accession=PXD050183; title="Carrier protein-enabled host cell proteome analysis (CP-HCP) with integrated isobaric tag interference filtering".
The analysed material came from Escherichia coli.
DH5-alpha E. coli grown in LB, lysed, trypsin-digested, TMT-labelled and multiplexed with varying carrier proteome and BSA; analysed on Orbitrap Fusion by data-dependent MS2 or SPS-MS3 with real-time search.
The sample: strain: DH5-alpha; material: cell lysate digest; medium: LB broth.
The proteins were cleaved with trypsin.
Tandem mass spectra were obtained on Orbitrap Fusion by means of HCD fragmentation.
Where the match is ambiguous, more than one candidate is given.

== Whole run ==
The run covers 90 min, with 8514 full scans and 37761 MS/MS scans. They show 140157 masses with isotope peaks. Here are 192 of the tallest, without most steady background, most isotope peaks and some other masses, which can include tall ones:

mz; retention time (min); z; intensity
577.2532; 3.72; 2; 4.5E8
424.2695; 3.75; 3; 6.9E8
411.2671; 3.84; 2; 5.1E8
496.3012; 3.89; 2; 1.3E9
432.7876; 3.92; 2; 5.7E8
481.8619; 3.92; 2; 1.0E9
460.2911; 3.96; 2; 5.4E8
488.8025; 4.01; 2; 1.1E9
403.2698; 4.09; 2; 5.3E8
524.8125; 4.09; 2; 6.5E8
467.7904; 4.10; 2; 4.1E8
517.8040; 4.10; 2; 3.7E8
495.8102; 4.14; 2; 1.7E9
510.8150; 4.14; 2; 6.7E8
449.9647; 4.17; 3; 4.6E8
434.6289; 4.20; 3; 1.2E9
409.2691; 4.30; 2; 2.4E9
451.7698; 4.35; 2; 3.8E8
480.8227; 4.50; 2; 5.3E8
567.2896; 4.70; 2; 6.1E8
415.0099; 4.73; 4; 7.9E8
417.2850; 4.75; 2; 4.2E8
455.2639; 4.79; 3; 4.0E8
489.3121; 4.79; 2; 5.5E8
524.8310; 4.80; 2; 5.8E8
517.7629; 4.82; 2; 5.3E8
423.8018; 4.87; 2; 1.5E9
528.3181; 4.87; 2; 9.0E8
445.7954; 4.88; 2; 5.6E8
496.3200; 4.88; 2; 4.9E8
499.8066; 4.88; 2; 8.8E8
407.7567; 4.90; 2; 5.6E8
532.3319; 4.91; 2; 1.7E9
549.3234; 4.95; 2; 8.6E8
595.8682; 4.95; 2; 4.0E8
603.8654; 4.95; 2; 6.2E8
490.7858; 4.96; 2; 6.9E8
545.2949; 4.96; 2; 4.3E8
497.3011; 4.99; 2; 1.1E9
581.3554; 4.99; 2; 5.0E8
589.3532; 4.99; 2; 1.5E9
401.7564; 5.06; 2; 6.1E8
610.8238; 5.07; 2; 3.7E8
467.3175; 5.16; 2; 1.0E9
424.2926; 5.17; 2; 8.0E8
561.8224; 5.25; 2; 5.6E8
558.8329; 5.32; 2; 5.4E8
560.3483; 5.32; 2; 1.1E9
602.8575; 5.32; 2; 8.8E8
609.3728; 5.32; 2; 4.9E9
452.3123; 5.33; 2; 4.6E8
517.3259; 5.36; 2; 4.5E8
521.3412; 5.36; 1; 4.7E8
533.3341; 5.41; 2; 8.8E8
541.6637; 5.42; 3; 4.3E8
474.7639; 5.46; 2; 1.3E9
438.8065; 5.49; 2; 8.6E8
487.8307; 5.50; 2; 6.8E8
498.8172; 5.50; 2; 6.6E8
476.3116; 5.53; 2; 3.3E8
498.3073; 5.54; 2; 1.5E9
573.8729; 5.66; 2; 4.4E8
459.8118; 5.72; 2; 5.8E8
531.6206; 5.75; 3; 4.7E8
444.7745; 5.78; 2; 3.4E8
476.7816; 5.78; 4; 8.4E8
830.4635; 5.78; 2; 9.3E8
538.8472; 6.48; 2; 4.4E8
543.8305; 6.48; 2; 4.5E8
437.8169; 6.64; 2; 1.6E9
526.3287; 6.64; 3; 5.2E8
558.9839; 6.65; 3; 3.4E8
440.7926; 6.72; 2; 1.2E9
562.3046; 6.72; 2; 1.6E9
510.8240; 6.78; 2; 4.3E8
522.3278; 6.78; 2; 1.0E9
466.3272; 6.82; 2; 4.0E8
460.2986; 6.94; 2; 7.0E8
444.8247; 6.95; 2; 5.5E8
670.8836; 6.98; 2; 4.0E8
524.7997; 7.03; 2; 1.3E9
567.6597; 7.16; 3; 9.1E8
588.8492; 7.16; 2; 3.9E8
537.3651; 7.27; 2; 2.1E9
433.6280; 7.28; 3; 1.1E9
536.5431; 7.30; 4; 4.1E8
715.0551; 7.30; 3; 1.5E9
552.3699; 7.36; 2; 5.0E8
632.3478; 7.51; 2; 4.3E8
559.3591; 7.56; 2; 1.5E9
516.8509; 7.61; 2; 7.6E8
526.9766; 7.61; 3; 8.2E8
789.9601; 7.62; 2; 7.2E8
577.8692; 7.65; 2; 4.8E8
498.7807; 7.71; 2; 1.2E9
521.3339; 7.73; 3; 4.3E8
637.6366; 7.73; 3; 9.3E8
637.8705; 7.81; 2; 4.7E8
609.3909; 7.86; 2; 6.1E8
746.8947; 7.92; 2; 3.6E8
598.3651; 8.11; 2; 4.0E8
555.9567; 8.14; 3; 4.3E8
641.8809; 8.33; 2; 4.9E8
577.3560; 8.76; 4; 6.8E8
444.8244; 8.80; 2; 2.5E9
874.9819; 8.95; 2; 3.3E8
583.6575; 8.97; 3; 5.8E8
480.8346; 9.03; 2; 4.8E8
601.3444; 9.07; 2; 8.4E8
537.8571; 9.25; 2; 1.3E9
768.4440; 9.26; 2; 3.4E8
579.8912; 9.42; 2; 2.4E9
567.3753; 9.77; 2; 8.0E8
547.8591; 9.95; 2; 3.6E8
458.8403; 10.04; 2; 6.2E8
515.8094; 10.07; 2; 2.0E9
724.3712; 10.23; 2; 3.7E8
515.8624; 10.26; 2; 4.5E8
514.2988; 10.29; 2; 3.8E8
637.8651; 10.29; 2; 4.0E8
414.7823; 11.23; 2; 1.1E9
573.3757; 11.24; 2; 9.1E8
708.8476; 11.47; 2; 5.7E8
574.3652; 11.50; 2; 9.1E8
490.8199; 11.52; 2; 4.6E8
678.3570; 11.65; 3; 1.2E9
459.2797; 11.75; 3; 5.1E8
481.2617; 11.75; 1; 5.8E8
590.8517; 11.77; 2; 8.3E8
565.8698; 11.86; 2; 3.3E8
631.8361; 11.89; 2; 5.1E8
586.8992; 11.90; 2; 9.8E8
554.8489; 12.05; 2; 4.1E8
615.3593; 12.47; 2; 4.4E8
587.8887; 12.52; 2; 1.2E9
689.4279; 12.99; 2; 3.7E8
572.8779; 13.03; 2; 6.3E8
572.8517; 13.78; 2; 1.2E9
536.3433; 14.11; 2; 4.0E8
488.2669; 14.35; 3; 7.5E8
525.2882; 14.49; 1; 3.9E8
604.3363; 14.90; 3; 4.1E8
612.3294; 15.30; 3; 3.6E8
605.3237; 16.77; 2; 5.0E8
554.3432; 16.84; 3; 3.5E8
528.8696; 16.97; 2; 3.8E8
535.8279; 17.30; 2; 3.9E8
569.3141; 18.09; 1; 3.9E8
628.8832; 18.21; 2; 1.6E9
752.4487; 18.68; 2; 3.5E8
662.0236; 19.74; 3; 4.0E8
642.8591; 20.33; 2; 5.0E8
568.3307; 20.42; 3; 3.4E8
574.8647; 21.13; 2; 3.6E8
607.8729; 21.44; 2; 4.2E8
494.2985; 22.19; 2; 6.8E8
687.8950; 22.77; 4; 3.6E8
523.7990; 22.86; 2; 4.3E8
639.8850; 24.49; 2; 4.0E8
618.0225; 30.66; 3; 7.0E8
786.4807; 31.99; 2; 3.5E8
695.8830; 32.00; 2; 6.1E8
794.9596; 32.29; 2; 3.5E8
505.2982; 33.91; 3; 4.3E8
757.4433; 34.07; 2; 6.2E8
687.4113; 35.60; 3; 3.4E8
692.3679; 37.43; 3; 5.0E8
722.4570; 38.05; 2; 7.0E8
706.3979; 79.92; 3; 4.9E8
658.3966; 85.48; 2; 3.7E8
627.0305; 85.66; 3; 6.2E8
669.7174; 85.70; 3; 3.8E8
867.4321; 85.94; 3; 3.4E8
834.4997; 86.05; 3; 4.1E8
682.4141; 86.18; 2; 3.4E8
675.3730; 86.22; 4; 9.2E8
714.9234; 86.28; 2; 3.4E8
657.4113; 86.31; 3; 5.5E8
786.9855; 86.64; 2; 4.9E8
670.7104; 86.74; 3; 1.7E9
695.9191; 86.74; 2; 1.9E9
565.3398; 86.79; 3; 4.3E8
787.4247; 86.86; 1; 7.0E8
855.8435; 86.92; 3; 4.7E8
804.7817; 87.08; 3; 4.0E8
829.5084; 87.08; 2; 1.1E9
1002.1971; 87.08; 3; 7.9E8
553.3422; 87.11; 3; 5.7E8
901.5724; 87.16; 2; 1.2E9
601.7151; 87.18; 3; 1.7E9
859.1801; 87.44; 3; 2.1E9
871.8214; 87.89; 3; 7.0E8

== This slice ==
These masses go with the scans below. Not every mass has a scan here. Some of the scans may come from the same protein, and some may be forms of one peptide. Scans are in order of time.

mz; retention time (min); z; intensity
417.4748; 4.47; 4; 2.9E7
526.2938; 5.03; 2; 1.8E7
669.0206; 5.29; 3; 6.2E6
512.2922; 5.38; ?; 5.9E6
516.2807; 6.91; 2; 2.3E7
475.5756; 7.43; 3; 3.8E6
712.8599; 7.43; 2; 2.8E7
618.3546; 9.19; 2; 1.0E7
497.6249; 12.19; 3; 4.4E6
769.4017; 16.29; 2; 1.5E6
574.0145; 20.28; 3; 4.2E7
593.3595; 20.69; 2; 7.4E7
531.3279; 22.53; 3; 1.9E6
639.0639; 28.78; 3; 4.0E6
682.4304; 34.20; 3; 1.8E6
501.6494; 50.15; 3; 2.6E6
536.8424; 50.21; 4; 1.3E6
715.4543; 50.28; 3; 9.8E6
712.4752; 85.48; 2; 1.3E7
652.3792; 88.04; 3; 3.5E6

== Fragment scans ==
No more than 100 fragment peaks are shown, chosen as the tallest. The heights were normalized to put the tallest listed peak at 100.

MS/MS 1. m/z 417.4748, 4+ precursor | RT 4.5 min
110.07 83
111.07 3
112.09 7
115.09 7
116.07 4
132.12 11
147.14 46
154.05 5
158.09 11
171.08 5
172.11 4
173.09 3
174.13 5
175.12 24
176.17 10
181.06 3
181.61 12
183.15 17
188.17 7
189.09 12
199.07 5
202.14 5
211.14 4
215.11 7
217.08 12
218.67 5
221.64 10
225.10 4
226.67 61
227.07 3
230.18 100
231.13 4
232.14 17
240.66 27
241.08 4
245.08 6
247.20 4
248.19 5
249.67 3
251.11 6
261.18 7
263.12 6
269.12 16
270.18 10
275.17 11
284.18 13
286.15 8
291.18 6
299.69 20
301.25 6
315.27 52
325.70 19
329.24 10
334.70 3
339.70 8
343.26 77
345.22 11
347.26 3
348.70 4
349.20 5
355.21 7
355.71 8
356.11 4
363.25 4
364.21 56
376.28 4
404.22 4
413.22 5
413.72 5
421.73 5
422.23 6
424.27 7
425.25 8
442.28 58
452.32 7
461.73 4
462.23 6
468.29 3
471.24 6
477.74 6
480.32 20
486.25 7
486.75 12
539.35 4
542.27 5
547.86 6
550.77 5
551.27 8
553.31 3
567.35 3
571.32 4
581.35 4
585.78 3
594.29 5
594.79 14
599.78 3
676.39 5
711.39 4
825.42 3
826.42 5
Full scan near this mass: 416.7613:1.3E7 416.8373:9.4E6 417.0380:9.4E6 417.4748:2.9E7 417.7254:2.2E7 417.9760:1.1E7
Candidate sequences:
* (tmt)-IHSEEDERPIGR, probability 0.99
Source protein: DNA-directed RNA polymerase subunit alpha (rpoA, P0A7Z6)
Fragment annotation: immonium H = 110.07, immonium R-NH3 = 112.09, y1-NH3 = 158.09, y1 = 175.12, internal PI-CO = 183.15, internal SE-CO = 189.09, internal SE-H2O = 199.07, internal PI = 211.14, y2-NH3 = 215.11, internal SE = 217.08, y4++ = 221.64, internal HS = 225.10, internal ED-H2O = 227.07, y2 = 232.14, b2++ = 240.66, internal ED = 245.08, b3-H2O++ = 275.17, b3++ = 284.18, internal ER = 286.15, y5-NH3++ = 291.18, y5++ = 299.69, b4-H2O++ = 339.70, y3 = 345.22, b4++ = 348.70, y6-H2O++ = 355.21, y6++ = 364.21, b5-H2O++ = 404.22, b5++ = 413.22, b5++ 13C = 413.72, y7++ = 421.73, y7++ 13C = 422.23, y4-H2O = 424.27, y4-NH3 = 425.25, y4 = 442.28, b6-H2O++ = 461.73, y8++ = 486.25, a3 = 539.35, y9++ = 550.77, b3 = 567.35, y5-NH3 = 581.35, y10++ = 594.29

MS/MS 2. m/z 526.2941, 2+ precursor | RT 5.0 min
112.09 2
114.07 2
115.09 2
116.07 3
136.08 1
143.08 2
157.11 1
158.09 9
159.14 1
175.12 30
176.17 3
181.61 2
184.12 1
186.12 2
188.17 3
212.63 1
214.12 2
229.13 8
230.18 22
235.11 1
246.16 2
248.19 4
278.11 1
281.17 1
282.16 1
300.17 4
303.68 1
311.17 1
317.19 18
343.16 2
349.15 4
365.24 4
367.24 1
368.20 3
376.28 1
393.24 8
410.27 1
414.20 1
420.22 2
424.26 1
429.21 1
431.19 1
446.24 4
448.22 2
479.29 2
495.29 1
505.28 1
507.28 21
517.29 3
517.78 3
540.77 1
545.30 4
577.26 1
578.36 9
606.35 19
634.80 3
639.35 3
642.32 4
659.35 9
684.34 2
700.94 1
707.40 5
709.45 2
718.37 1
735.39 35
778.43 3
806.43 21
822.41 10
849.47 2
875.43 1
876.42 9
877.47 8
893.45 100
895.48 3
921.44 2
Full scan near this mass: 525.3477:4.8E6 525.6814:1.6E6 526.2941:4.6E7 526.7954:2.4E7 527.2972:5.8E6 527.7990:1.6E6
Candidate sequences:
* (tmt)-YNVEAAR, probability 0.99
Source protein: DNA-directed RNA polymerase subunit alpha (rpoA, P0A7Z6)
Fragment annotation: immonium R-NH3 = 112.09, internal AA-CO = 115.09, immonium Y = 136.08, internal AA = 143.08, y1-H2O = 157.11, y1-NH3 = 158.09, y1 = 175.12, internal NV-CO = 186.12, internal NV = 214.12, y2-NH3 = 229.13, y2 = 246.16, y3-NH3 = 300.17, y3 = 317.19, internal NVE = 343.16, a1 = 365.24, b1 = 393.24, internal NVEA = 414.20, y4-NH3 = 429.21, y4 = 446.24, a2 = 479.29, b2 = 507.28, precursor-H2O++ = 517.29, precursor-NH3++ = 517.78, y5 = 545.30, a3 = 578.36, b3 = 606.35, y6-NH3 = 642.32, y6 = 659.35, a4 = 707.40, b4-NH3 = 718.37, b4 = 735.39, a5 = 778.43, b5 = 806.43, a6 = 849.47, b6 = 877.47

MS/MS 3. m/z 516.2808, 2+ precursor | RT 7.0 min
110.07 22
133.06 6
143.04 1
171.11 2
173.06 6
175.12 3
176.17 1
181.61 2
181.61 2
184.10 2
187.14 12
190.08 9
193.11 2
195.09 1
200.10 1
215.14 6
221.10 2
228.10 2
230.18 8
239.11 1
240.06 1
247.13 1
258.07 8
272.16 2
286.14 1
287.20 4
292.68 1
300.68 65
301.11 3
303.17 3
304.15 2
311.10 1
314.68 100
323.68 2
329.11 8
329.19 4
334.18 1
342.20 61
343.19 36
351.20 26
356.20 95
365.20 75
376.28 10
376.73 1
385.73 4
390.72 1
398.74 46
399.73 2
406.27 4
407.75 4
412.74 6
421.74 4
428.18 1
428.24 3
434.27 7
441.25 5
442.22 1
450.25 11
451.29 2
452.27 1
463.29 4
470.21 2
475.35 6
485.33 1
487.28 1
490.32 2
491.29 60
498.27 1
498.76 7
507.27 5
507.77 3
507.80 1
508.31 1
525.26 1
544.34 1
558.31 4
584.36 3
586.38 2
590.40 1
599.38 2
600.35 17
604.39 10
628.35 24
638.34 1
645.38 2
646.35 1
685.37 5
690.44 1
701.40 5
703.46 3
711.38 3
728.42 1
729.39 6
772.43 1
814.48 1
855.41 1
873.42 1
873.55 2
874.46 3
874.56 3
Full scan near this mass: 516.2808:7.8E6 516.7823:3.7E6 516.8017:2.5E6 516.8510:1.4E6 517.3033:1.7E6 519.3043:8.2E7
Candidate sequences:
* (tmt)-GFGHTLGN, probability 0.95
Source protein: DNA-directed RNA polymerase subunit alpha (rpoA, P0A7Z6)
Fragment annotation: immonium H = 110.07, y1 = 133.06, internal LG = 171.11, y2-NH3 = 173.06, internal TL-CO = 187.14, y2 = 190.08, internal GH = 195.09, internal TL = 215.14, internal HT-H2O = 221.10, internal HT = 239.11, internal TLG = 272.16, y3-NH3 = 286.14, b1 = 287.20, y3 = 303.17, b4++ = 314.68, b5-H2O++ = 356.20, b5++ = 365.20, a2 = 406.27, b6-H2O++ = 412.74, b6++ = 421.74, b2 = 434.27, b7-H2O++ = 441.25, b7++ = 450.25, a3 = 463.29, b3 = 491.29, precursor-H2O++ = 507.27, precursor-NH3++ = 507.77, a4 = 600.35, b4 = 628.35, a5 = 701.40, b5-H2O = 711.38, b5 = 729.39

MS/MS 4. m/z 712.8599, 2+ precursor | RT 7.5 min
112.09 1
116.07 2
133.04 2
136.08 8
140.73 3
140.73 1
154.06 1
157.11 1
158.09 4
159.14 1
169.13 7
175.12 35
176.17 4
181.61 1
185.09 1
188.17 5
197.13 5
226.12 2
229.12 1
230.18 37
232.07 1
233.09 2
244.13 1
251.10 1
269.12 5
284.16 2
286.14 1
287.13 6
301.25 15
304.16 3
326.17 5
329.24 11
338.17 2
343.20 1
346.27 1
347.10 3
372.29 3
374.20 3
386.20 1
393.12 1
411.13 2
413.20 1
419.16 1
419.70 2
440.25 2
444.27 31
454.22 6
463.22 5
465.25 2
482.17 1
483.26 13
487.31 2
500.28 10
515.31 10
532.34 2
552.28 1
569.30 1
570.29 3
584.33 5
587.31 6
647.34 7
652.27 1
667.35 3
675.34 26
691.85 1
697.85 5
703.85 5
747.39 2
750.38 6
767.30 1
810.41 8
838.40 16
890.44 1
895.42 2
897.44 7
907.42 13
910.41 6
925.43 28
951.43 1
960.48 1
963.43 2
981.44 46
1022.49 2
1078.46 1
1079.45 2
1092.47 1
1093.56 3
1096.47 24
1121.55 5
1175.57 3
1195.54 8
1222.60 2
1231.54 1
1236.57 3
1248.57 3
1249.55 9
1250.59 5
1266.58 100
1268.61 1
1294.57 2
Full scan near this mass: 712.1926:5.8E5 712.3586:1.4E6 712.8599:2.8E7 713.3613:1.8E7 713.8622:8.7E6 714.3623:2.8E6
Candidate sequences:
* (tmt)-VDAC(cam)YSPVER, probability 0.99
Source protein: DNA-directed RNA polymerase subunit alpha (rpoA, P0A7Z6)
Fragment annotation: immonium R-NH3 = 112.09, immonium C(cam) = 133.04, immonium Y = 136.08, y1-H2O = 157.11, y1-NH3 = 158.09, internal PV-CO = 169.13, y1 = 175.12, internal SP = 185.09, internal PV = 197.13, internal VE = 229.12, internal AC(cam) = 232.07, internal YS-H2O = 233.09, internal YS = 251.10, internal SPV = 284.16, y2-NH3 = 287.13, y2 = 304.16, internal PVE = 326.17, b1 = 329.24, internal DAC(cam) = 347.10, y3-NH3 = 386.20, internal C(cam)YS-H2O = 393.12, internal C(cam)YS = 411.13, internal SPVE = 413.20, b2 = 444.27, internal AC(cam)YS = 482.17, y4-NH3 = 483.26, a3 = 487.31, y4 = 500.28, b3 = 515.31, y5-H2O = 569.30, y5-NH3 = 570.29, y5 = 587.31, b4 = 675.34, precursor-H2O++ = 703.85, y6 = 750.38, a5 = 810.41, b5 = 838.40, a6 = 897.44, b6-H2O = 907.42, y7 = 910.41, b6 = 925.43, y8-H2O = 963.43, y8 = 981.44, b7 = 1022.49, y9-H2O = 1078.46, y9-NH3 = 1079.45, a8 = 1093.56, y9 = 1096.47, b8 = 1121.55, a9 = 1222.60, b9 = 1250.59

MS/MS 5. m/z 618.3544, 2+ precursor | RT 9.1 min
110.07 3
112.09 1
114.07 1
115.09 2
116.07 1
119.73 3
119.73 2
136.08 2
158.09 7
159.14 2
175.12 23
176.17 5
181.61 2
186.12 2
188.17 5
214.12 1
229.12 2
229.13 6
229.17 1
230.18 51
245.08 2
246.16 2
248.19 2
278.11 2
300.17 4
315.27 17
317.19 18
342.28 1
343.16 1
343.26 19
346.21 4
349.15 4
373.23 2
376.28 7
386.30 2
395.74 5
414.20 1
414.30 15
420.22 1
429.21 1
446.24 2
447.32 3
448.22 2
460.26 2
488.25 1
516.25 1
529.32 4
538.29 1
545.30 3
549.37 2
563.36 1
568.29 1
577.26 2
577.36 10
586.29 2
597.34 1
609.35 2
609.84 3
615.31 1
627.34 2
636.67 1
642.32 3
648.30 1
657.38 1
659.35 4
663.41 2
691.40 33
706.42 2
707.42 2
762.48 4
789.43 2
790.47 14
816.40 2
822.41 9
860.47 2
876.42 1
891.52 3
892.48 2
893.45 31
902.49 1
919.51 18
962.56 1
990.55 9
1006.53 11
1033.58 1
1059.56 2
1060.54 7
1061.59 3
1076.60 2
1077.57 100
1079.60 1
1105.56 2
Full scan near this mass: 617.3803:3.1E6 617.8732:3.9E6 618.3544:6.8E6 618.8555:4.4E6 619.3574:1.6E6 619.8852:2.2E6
Relative to scan 2, the neutral mass is about 184.12 Da heavier. Shared peaks include scan 2's y1, y2, y3, y4, y5 and y6. Shifted by that mass: that scan's b1 to 577.36 (b3 here), b2 to 691.40 (b4 here), b3 to 790.47 (b5 here), b4 to 919.51 (b6 here), b5 to 990.55 (b7 here).
Candidate sequences:
* (tmt)-IAYNVEAAR, probability 0.99
Source protein: DNA-directed RNA polymerase subunit alpha (rpoA, P0A7Z6)
Fragment annotation: immonium R-NH3 = 112.09, immonium Y = 136.08, y1-NH3 = 158.09, y1 = 175.12, internal NV-CO = 186.12, internal NV = 214.12, internal VE = 229.12, y2-NH3 = 229.13, y2 = 246.16, internal YN = 278.11, y3-NH3 = 300.17, a1 = 315.27, y3 = 317.19, internal NVE = 343.16, b1 = 343.26, internal AYN = 349.15, a2 = 386.30, internal NVEA = 414.20, b2 = 414.30, y4-NH3 = 429.21, y4 = 446.24, internal AYNV = 448.22, y5 = 545.30, a3 = 549.37, b3 = 577.36, precursor-H2O++ = 609.35, precursor-NH3++ = 609.84, y6-NH3 = 642.32, y6 = 659.35, b4 = 691.40, a5 = 762.48, b5 = 790.47, y7 = 822.41, y8-NH3 = 876.42, a6 = 891.52, y8 = 893.45, b6-NH3 = 902.49, b6 = 919.51, a7 = 962.56, b7 = 990.55, a8 = 1033.58, b8 = 1061.59

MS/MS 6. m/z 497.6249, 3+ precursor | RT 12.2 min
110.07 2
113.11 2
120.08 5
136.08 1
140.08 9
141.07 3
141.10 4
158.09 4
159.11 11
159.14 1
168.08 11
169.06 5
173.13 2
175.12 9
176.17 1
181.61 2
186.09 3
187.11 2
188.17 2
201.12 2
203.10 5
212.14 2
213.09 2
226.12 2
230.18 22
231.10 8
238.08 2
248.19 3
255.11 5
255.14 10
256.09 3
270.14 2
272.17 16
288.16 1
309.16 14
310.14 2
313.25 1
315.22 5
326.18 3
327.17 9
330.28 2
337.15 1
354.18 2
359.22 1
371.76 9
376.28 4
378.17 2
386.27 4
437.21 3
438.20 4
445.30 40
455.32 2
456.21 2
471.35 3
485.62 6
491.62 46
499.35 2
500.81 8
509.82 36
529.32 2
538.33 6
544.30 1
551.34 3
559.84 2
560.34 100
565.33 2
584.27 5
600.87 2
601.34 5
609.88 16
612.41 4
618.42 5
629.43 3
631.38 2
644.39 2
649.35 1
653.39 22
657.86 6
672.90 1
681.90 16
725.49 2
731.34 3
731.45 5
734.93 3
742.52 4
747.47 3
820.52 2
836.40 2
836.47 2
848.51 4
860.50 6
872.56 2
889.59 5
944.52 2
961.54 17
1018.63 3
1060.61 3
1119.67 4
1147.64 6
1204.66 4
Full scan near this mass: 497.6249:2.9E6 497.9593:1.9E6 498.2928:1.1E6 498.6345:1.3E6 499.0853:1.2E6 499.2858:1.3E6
Candidate sequences:
* QGSVTEFLK(tmt)PR, probability 0.99
Source protein: DNA-directed RNA polymerase subunit alpha (rpoA, P0A7Z6)
Fragment annotation: immonium F = 120.08, a2 = 158.09, internal SV-CO = 159.11, b2-H2O = 168.08, b2-NH3 = 169.06, internal VT-CO = 173.13, y1 = 175.12, b2 = 186.09, internal SV = 187.11, internal VT = 201.12, internal TE-CO = 203.10, internal TE-H2O = 213.09, internal TE = 231.10, b3-H2O = 255.11, y2-NH3 = 255.14, b3-NH3 = 256.09, internal SVT-H2O = 270.14, y2 = 272.17, internal SVT = 288.16, y3++ = 315.22, b4-H2O = 354.18, y4++ = 371.76, internal TEF = 378.17, y5++ = 445.30, b5-NH3 = 456.21, internal LK(tmt) = 471.35, precursor-H2O+++ = 491.62, y6-H2O++ = 500.81, y6++ = 509.82, y7-H2O++ = 551.34, y7++ = 560.34, b6-H2O = 584.27, y8-H2O++ = 600.87, b9-H2O++ = 601.34, y8++ = 609.88, y3-NH3 = 612.41, internal FLK(tmt) = 618.42, y3 = 629.43, y9-H2O++ = 644.39, y9++ = 653.39, y10-H2O++ = 672.90, y10++ = 681.90, y4-NH3 = 725.49, b7-H2O = 731.34, y4 = 742.52, internal EFLK(tmt) = 747.47, y5-NH3 = 872.56, y5 = 889.59, y6 = 1018.63, y7 = 1119.67

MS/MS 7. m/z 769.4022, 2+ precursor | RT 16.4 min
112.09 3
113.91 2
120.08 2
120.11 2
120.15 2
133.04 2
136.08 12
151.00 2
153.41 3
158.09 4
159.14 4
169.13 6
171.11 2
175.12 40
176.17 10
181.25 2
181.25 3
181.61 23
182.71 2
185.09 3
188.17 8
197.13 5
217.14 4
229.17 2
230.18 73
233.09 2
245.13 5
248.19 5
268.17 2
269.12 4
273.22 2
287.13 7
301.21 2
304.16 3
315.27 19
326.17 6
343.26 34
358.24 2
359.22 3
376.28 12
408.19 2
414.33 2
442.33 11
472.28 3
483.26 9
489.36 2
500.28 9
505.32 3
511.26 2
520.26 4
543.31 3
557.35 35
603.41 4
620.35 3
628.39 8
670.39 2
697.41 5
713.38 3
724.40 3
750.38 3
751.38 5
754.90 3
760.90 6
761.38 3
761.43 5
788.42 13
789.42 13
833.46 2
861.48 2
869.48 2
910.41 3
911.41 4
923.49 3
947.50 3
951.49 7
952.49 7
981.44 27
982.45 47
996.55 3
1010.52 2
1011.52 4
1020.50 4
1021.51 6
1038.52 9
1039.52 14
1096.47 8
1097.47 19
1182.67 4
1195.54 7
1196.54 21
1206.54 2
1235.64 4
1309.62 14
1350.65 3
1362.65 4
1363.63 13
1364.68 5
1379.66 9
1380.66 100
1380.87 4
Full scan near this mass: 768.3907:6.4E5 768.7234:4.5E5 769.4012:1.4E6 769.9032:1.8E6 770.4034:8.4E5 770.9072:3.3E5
Relative to scan 4, this peptide measures about 113.08 Da heavier. Shared peaks include scan 4's y1, y2, y4, y6, y7, y8 and y9. Moved by the same mass: scan 4's b1 to 442.33 (b2 here), b2 to 557.35 (b3 here), b3 to 628.39 (b4 here), b4 to 788.42 (b5 here), b5 to 951.49 (b6 here).
Candidate sequences:
* (tmt)-LVDAC(cam)YSPVER, probability 0.99
Source protein: DNA-directed RNA polymerase subunit alpha (rpoA, P0A7Z6)
Fragment annotation: immonium R-NH3 = 112.09, immonium C(cam) = 133.04, immonium Y = 136.08, y1-NH3 = 158.09, y1 = 175.12, y2-NH3 = 287.13, y2 = 304.16, a1 = 315.27, internal PVE = 326.17, b1 = 343.26, a2 = 414.33, b2 = 442.33, y4-NH3 = 483.26, y4 = 500.28, b3 = 557.35, b4 = 628.39, y6 = 750.38, precursor-NH3++ = 760.90, b5 = 788.42, y7 = 910.41, a6 = 923.49, b6 = 951.49, b6 13C = 952.49, y8 = 981.44, a7 = 1010.52, b7-H2O = 1020.50, b7 = 1038.52, y9 = 1096.47, y10 = 1195.54

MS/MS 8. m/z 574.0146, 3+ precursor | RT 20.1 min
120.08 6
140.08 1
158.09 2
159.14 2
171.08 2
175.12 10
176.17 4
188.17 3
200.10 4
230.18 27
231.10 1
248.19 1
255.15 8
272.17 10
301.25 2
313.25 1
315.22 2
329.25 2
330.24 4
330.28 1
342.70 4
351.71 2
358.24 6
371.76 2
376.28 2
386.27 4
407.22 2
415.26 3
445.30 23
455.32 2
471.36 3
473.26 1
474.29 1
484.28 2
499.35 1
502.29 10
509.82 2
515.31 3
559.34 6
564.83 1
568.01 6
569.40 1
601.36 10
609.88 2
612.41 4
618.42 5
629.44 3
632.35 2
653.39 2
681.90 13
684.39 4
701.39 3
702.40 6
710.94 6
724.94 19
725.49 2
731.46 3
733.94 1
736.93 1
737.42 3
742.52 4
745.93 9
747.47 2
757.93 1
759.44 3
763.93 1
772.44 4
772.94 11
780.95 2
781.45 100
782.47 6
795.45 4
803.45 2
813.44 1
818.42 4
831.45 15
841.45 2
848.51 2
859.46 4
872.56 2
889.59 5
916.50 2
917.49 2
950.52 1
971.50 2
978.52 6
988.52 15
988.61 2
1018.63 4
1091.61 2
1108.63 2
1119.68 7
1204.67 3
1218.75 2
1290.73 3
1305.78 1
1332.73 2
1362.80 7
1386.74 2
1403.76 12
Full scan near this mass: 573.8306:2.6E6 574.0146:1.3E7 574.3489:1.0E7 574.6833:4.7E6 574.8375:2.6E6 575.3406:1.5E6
Against scan 6, the neutral mass is about 229.17 Da heavier. The peaks in common include scan 6's y5, y5++, y6, y6++, y7, y8++, y9++ and y10++. Shifted by that mass: that scan's b2 to 415.26.
Candidate sequences:
* (tmt)-QGSVTEFLK(tmt)PR, probability 0.99
Source protein: DNA-directed RNA polymerase subunit alpha (rpoA, P0A7Z6)
Fragment annotation: immonium F = 120.08, y1-NH3 = 158.09, y1 = 175.12, internal TE = 231.10, y2-NH3 = 255.15, y2 = 272.17, y3++ = 315.22, a1 = 330.24, b1 = 358.24, y4++ = 371.76, b2 = 415.26, y5++ = 445.30, internal K(tmt)P = 455.32, internal LK(tmt) = 471.36, a3 = 474.29, b3-H2O = 484.28, b3 = 502.29, y6++ = 509.82, precursor-H2O+++ = 568.01, b4 = 601.36, y8++ = 609.88, y3-NH3 = 612.41, internal FLK(tmt) = 618.42, y3 = 629.44, y9++ = 653.39, y10++ = 681.90, b5-H2O = 684.39, b5 = 702.40, b9++ = 724.94, y4-NH3 = 725.49, y4 = 742.52, internal EFLK(tmt) = 747.47, a6 = 803.45, b6-H2O = 813.44, b6 = 831.45, y5-NH3 = 872.56, y5 = 889.59, a7 = 950.52, b7 = 978.52, y6 = 1018.63, b8 = 1091.61, y7 = 1119.68, y8 = 1218.75, y9 = 1305.78, y10 = 1362.80

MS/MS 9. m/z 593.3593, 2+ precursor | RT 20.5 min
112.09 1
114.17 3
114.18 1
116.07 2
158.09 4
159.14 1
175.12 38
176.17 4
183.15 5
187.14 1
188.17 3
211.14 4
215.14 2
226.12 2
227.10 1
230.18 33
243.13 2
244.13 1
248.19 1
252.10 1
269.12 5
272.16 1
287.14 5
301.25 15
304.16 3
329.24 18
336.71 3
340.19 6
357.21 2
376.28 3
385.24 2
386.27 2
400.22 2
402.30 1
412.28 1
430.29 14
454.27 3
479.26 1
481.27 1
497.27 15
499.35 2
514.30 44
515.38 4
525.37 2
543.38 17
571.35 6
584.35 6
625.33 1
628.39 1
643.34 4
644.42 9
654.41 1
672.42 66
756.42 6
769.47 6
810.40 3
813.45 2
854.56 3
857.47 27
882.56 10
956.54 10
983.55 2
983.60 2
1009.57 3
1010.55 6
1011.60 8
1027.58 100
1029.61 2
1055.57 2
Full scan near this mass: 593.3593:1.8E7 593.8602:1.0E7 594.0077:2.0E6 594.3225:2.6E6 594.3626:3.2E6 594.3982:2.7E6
Candidate sequences:
* (tmt)-VTLEPLER, probability 0.99
Source protein: DNA-directed RNA polymerase subunit alpha (rpoA, P0A7Z6)
Fragment annotation: immonium R-NH3 = 112.09, y1-NH3 = 158.09, y1 = 175.12, internal PL-CO = 183.15, internal TL-CO = 187.14, internal PL = 211.14, internal TL = 215.14, internal EP = 227.10, internal LE = 243.13, y2-NH3 = 287.14, a1 = 301.25, y2 = 304.16, b1 = 329.24, internal LEP = 340.19, y3-NH3 = 400.22, a2 = 402.30, b2-H2O = 412.28, b2 = 430.29, y4-NH3 = 497.27, y4 = 514.30, a3 = 515.38, b3-H2O = 525.37, b3 = 543.38, precursor-H2O++ = 584.35, y5-H2O = 625.33, y5 = 643.34, a4 = 644.42, b4-H2O = 654.41, b4 = 672.42, y6 = 756.42, b5 = 769.47, a6 = 854.56, y7 = 857.47, b6 = 882.56, a7 = 983.60, b7 = 1011.60

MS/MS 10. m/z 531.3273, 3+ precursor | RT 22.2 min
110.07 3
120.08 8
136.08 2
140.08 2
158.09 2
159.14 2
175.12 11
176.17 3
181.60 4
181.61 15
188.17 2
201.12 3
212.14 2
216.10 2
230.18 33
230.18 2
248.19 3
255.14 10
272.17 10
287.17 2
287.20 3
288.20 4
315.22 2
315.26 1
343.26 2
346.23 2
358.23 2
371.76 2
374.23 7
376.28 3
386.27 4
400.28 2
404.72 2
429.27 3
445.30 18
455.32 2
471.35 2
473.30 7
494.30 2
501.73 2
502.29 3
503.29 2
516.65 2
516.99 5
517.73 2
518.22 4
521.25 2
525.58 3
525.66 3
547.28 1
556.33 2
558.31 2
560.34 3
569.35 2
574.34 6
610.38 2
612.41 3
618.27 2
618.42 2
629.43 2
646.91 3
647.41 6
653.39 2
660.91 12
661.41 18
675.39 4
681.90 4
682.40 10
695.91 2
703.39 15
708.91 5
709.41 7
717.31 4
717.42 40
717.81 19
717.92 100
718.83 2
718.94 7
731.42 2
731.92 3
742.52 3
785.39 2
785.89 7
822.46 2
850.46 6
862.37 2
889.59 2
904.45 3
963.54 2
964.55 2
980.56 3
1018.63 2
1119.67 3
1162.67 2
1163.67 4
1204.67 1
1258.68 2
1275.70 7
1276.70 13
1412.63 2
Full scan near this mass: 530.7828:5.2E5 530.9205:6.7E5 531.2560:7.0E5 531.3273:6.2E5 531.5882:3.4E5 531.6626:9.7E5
Against scan 6, this peptide measures about 101.11 Da heavier. Recurring here: that scan's y4, y4++, y5, y5++, y6, y7, y7++ and y9++.
Candidate sequences:
* (tmt)-GSVTEFLK(tmt)PR, probability 0.99
Source protein: DNA-directed RNA polymerase subunit alpha (rpoA, P0A7Z6)
Fragment annotation: immonium F = 120.08, y1-NH3 = 158.09, y1 = 175.12, y2-NH3 = 255.14, y2 = 272.17, y3++ = 315.22, a2 = 346.23, y4++ = 371.76, b2 = 374.23, y5++ = 445.30, b3 = 473.30, b4-H2O = 556.33, y7++ = 560.34, b4 = 574.34, y3-NH3 = 612.41, internal FLK(tmt) = 618.42, y3 = 629.43, y9++ = 653.39, b8++ = 660.91, b8++ 13C = 661.41, a5 = 675.39, b5 = 703.39, y4 = 742.52, a6 = 822.46, b6 = 850.46, y5 = 889.59, b7 = 963.54, y6 = 1018.63, y7 = 1119.67

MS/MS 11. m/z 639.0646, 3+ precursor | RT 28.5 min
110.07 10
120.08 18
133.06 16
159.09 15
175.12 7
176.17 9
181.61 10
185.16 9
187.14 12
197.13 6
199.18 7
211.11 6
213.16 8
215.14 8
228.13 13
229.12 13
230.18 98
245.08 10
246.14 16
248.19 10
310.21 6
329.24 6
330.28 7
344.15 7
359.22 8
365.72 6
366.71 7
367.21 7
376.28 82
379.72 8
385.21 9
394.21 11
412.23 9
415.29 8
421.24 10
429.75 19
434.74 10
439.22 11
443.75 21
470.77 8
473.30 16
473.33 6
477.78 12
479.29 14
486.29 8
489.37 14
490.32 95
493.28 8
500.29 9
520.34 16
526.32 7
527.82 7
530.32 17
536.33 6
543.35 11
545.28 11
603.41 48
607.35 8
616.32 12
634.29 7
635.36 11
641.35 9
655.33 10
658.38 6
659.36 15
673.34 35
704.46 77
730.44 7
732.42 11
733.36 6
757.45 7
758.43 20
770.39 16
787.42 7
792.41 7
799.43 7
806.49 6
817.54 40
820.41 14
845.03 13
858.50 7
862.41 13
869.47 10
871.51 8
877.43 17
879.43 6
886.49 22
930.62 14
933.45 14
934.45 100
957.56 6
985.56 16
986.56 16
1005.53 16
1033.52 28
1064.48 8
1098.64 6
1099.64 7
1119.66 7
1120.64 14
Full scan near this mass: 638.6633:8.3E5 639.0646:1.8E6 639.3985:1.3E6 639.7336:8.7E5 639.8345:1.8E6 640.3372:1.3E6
Candidate sequences:
* VQGK(tmt)DEVILTLNK(tmt), probability 0.99
Source protein: DNA-directed RNA polymerase subunit alpha (rpoA, P0A7Z6)
Fragment annotation: b2-NH3 = 211.11, b2 = 228.13, internal DEV = 344.15, y1 = 376.28, b6-H2O++ = 434.74, b6++ = 443.75, y2-NH3 = 473.30, y2 = 490.32, b7++ = 493.28, internal GK(tmt)D = 530.32, internal QGK(tmt) = 543.35, y3 = 603.41, internal QGK(tmt)D = 658.38, internal GK(tmt)DE = 659.36, y4 = 704.46, b5 = 757.45, y5 = 817.54, a6 = 858.50, b6-NH3 = 869.47, b6 = 886.49, y6 = 930.62, a7 = 957.56, b7 = 985.56, b7 13C = 986.56, b8 = 1098.64, b8 13C = 1099.64

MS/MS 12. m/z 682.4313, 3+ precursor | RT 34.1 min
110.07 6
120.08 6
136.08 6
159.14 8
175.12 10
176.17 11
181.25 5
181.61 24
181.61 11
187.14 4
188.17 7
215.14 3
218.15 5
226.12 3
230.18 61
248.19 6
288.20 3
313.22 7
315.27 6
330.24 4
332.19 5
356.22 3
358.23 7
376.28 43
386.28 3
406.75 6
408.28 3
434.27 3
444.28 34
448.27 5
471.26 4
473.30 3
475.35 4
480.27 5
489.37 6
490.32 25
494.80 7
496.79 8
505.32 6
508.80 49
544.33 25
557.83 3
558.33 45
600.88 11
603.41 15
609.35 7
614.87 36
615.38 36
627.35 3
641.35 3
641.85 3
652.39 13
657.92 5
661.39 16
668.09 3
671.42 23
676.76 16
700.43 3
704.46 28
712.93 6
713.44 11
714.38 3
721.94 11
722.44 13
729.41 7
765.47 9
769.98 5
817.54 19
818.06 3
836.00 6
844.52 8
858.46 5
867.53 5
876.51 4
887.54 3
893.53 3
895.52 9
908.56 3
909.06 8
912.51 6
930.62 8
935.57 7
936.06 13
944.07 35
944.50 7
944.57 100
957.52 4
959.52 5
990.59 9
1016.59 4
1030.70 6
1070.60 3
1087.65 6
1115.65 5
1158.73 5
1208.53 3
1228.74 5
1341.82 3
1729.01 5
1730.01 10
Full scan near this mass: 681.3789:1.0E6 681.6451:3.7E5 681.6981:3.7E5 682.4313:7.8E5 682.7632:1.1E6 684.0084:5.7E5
Compared with scan 11, the neutral mass is about 130.10 Da heavier. Recurring here: that scan's y1, y2, y3, y4, y5 and y6. Moved by the same mass, divided by the ion's charge: scan 11's b2 to 358.23 (b1 here), b5 to 887.54 (b4 here), b6 to 1016.59 (b5 here), b6++ to 508.80 (b5++ here), b7 to 1115.65 (b6 here).
Candidate sequences:
* (tmt)-QGK(tmt)DEVILTLNK(tmt), probability 0.99
Source protein: DNA-directed RNA polymerase subunit alpha (rpoA, P0A7Z6)
Fragment annotation: a1 = 330.24, b1 = 358.23, y1 = 376.28, b4++ = 444.28, y2-NH3 = 473.30, y2 = 490.32, b5++ = 508.80, b6++ = 558.33, y3 = 603.41, b7++ = 614.87, b7++ 13C = 615.38, b8++ = 671.42, precursor-NH3+++ = 676.76, y4 = 704.46, b9-H2O++ = 712.93, b9-NH3++ = 713.44, b9++ = 721.94, b9++ 13C = 722.44, b10-NH3++ = 769.98, y5 = 817.54, y11-NH3++ = 836.00, y11++ = 844.52, b4 = 887.54, y6 = 930.62, b5 = 1016.59, b6 = 1115.65, y8 = 1158.73, b7 = 1228.74, b8 = 1341.82

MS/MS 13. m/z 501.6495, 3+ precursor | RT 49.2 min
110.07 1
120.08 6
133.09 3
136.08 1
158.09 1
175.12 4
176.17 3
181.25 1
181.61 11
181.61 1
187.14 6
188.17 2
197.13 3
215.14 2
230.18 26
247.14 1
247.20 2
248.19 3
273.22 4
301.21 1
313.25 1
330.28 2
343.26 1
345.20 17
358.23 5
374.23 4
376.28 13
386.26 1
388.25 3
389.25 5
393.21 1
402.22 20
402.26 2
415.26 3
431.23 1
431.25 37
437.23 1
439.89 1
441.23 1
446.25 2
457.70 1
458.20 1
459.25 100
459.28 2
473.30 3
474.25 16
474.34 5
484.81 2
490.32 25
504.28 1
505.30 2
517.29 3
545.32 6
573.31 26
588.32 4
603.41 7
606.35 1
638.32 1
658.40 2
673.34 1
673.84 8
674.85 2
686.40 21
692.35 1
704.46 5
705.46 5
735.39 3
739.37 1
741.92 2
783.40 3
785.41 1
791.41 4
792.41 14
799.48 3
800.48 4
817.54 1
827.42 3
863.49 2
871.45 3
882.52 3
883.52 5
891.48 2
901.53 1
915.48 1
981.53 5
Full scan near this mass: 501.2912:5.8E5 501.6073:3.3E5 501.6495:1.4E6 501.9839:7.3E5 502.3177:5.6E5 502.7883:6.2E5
Relative to scan 11, the neutral mass is about 412.25 Da lighter. The peaks in common include scan 11's y1, y2, y3, y4 and y5. Moved by the same mass: scan 11's b5 to 345.20 (b1 here), b6 to 474.25 (b2 here), b7 to 573.31 (b3 here), b8 to 686.40 (b4 here).
Candidate sequences:
* (tmt)-DEVILTLNK(tmt), probability 0.99
Source protein: DNA-directed RNA polymerase subunit alpha (rpoA, P0A7Z6)
Fragment annotation: b1 = 345.20, y1 = 376.28, a2 = 446.25, y2-NH3 = 473.30, b2 = 474.25, y2 = 490.32, a3 = 545.32, b3 = 573.31, y3 = 603.41, a4 = 658.40, b4 = 686.40, y4 = 704.46, b5 = 799.48, y5 = 817.54, b6-H2O = 882.52

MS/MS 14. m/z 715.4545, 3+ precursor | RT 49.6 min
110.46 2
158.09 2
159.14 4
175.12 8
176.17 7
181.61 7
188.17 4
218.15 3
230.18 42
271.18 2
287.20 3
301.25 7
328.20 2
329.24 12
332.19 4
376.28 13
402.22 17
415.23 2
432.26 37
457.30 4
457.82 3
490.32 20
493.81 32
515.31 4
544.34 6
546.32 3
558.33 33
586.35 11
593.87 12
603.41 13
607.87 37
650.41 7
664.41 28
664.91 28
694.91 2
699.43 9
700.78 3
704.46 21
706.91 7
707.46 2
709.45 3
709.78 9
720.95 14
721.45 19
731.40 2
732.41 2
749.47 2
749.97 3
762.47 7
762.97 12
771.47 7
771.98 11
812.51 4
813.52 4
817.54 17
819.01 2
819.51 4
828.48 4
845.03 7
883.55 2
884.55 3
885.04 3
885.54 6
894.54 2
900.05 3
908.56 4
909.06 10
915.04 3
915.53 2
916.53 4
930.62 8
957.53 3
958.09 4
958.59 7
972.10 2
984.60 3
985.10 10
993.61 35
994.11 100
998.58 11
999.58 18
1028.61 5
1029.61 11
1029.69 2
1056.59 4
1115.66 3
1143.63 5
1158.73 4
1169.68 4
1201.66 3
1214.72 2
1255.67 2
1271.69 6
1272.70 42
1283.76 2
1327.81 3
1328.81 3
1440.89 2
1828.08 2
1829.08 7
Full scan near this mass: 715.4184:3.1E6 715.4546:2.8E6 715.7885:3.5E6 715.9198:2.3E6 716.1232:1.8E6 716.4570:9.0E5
Relative to scan 11, the neutral mass is about 229.17 Da heavier. The peaks in common include that scan's y1, y2, y3, y4, y5 and y6. Shifted by that mass, divided by the ion's charge: scan 11's b2 to 457.30, b6 to 1115.66, b6++ to 558.33, b7 to 1214.72, b7++ to 607.87.
Candidate sequences:
* (tmt)-VQGK(tmt)DEVILTLNK(tmt), probability 0.99
Source protein: DNA-directed RNA polymerase subunit alpha (rpoA, P0A7Z6)
Fragment annotation: a1 = 301.25, b1 = 329.24, y1 = 376.28, b2 = 457.30, y2 = 490.32, b5++ = 493.81, b6++ = 558.33, y3 = 603.41, b7++ = 607.87, b8++ = 664.41, b8++ 13C = 664.91, y4 = 704.46, precursor-H2O+++ = 709.45, precursor-NH3+++ = 709.78, b9++ = 720.95, b9++ 13C = 721.45, b10-H2O++ = 762.47, b10-NH3++ = 762.97, b10++ = 771.47, b10++ 13C = 771.98, y5 = 817.54, b11-H2O++ = 819.01, b11-NH3++ = 819.51, b12++ = 885.04, y12-NH3++ = 900.05, y12++ = 908.56, y6 = 930.62, y7 = 1029.69, b6 = 1115.66, y8 = 1158.73, b7 = 1214.72, b8 = 1327.81, b8 13C = 1328.81, b9 = 1440.89

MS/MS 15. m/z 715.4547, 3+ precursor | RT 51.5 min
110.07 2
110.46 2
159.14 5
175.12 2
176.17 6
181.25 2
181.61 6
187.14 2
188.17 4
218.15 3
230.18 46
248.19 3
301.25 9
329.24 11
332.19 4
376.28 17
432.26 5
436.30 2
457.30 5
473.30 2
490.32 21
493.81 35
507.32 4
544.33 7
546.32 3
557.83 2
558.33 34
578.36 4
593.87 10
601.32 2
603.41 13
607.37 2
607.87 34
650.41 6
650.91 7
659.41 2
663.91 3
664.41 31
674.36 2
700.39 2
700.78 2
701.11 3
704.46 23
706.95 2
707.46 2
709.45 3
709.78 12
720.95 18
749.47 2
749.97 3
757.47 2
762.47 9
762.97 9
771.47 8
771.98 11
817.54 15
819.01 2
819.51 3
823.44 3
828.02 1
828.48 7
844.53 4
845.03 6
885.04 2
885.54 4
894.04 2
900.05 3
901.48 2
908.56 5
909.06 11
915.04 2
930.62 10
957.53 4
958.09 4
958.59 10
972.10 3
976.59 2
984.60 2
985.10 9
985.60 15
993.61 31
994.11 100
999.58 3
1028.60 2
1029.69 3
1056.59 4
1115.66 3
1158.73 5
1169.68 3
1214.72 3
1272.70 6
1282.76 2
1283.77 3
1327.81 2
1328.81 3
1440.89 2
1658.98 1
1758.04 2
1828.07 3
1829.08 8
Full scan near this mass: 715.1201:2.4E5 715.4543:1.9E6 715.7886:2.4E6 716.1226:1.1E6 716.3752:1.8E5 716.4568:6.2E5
Same precursor as scan 14, but 2 min later. Recurring here: scan 14's y2, y3, y4, y5, y6, y7, y8 and y12++.
Candidate sequences:
* (tmt)-VQGK(tmt)DEVILTLNK(tmt), probability 0.99
Source protein: DNA-directed RNA polymerase subunit alpha (rpoA, P0A7Z6)
Fragment annotation: a1 = 301.25, b1 = 329.24, y1 = 376.28, b4++ = 436.30, b2 = 457.30, y2-NH3 = 473.30, y2 = 490.32, b5++ = 493.81, b6++ = 558.33, y3 = 603.41, b7++ = 607.87, b8++ = 664.41, y4 = 704.46, precursor-H2O+++ = 709.45, precursor-NH3+++ = 709.78, b9++ = 720.95, b10-H2O++ = 762.47, b10-NH3++ = 762.97, b10++ = 771.47, b10++ 13C = 771.98, y5 = 817.54, b11-H2O++ = 819.01, b11-NH3++ = 819.51, b11++ = 828.02, y11++ = 844.53, y11++ 13C = 845.03, b12++ = 885.04, b12++ 13C = 885.54, y12-NH3++ = 900.05, y12++ = 908.56, y6 = 930.62, y7 = 1029.69, b6 = 1115.66, y8 = 1158.73, b7 = 1214.72, b8 = 1327.81, b8 13C = 1328.81, b9 = 1440.89

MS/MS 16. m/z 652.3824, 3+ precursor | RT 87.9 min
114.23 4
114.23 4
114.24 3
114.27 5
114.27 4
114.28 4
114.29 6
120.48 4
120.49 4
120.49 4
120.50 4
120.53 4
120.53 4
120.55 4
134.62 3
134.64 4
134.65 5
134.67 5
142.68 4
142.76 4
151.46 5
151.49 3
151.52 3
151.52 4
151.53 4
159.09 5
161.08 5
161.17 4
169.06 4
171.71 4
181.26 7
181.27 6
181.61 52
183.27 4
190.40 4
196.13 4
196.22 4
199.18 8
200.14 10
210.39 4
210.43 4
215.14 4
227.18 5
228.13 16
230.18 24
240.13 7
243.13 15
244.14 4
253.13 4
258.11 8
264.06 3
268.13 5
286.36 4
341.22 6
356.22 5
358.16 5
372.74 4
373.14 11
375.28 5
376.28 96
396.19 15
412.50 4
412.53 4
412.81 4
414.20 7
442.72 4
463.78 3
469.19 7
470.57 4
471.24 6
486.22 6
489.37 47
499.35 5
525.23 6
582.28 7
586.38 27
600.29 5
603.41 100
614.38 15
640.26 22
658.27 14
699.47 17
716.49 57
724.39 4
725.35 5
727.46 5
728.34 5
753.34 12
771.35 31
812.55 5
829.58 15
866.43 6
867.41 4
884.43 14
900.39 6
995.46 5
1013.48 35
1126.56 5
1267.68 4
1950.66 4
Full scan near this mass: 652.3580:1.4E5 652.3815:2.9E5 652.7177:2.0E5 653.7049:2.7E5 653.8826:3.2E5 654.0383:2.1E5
Candidate sequences:
* EGVQEDILEILLNLK(tmt), probability 0.99
Source protein: DNA-directed RNA polymerase subunit alpha (rpoA, P0A7Z6)
Fragment annotation: b2-H2O = 169.06, internal IL-CO = 199.18, internal VQ-CO = 200.14, internal LE-CO = 215.14, internal IL = 227.18, internal VQ = 228.13, internal LE = 243.13, internal QE = 258.11, b3-H2O = 268.13, internal LLN = 341.22, internal ILE = 356.22, internal EDI = 358.16, internal QED = 373.14, y1 = 376.28, b4-H2O = 396.19, b4 = 414.20, internal EDIL = 471.24, internal QEDI = 486.22, y2 = 489.37, b5-H2O = 525.23, y3-NH3 = 586.38, y3 = 603.41, b6-H2O = 640.26, b6 = 658.27, y4-NH3 = 699.47, y4 = 716.49, b7-H2O = 753.34, b7 = 771.35, y5-NH3 = 812.55, y5 = 829.58, b8-H2O = 866.43, b8-NH3 = 867.41, b8 = 884.43, b9-H2O = 995.46, b9 = 1013.48, b10 = 1126.56

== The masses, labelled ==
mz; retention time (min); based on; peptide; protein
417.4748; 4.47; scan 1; (tmt)-IHSEEDERPIGR; rpoA
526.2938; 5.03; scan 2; (tmt)-YNVEAAR; rpoA
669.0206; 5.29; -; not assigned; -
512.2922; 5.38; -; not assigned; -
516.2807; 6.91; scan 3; (tmt)-GFGHTLGN; rpoA
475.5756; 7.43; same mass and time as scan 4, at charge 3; (tmt)-VDAC(cam)YSPVER; rpoA
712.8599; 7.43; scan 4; (tmt)-VDAC(cam)YSPVER; rpoA
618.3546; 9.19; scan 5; (tmt)-IAYNVEAAR; rpoA
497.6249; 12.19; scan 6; QGSVTEFLK(tmt)PR; rpoA
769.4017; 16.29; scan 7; (tmt)-LVDAC(cam)YSPVER; rpoA
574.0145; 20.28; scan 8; (tmt)-QGSVTEFLK(tmt)PR; rpoA
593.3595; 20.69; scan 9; (tmt)-VTLEPLER; rpoA
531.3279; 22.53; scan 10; (tmt)-GSVTEFLK(tmt)PR; rpoA
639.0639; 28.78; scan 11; VQGK(tmt)DEVILTLNK(tmt); rpoA
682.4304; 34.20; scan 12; (tmt)-QGK(tmt)DEVILTLNK(tmt); rpoA
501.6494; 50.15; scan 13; (tmt)-DEVILTLNK(tmt); rpoA
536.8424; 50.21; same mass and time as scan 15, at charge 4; (tmt)-VQGK(tmt)DEVILTLNK(tmt); rpoA
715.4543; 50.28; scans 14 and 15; (tmt)-VQGK(tmt)DEVILTLNK(tmt); rpoA
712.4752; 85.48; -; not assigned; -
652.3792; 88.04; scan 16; EGVQEDILEILLNLK(tmt); rpoA

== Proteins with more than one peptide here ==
- Scans 1, 2, 3, 4, 5, 6, 7, 8, 9, 10, 11, 12, 13, 14, 15 and 16: 13 peptides of DNA-directed RNA polymerase subunit alpha (rpoA, P0A7Z6). These scans cover residues 2-12, 26-41, 72-86, 92-104, 159-170 and 172-191 of its 329 residues.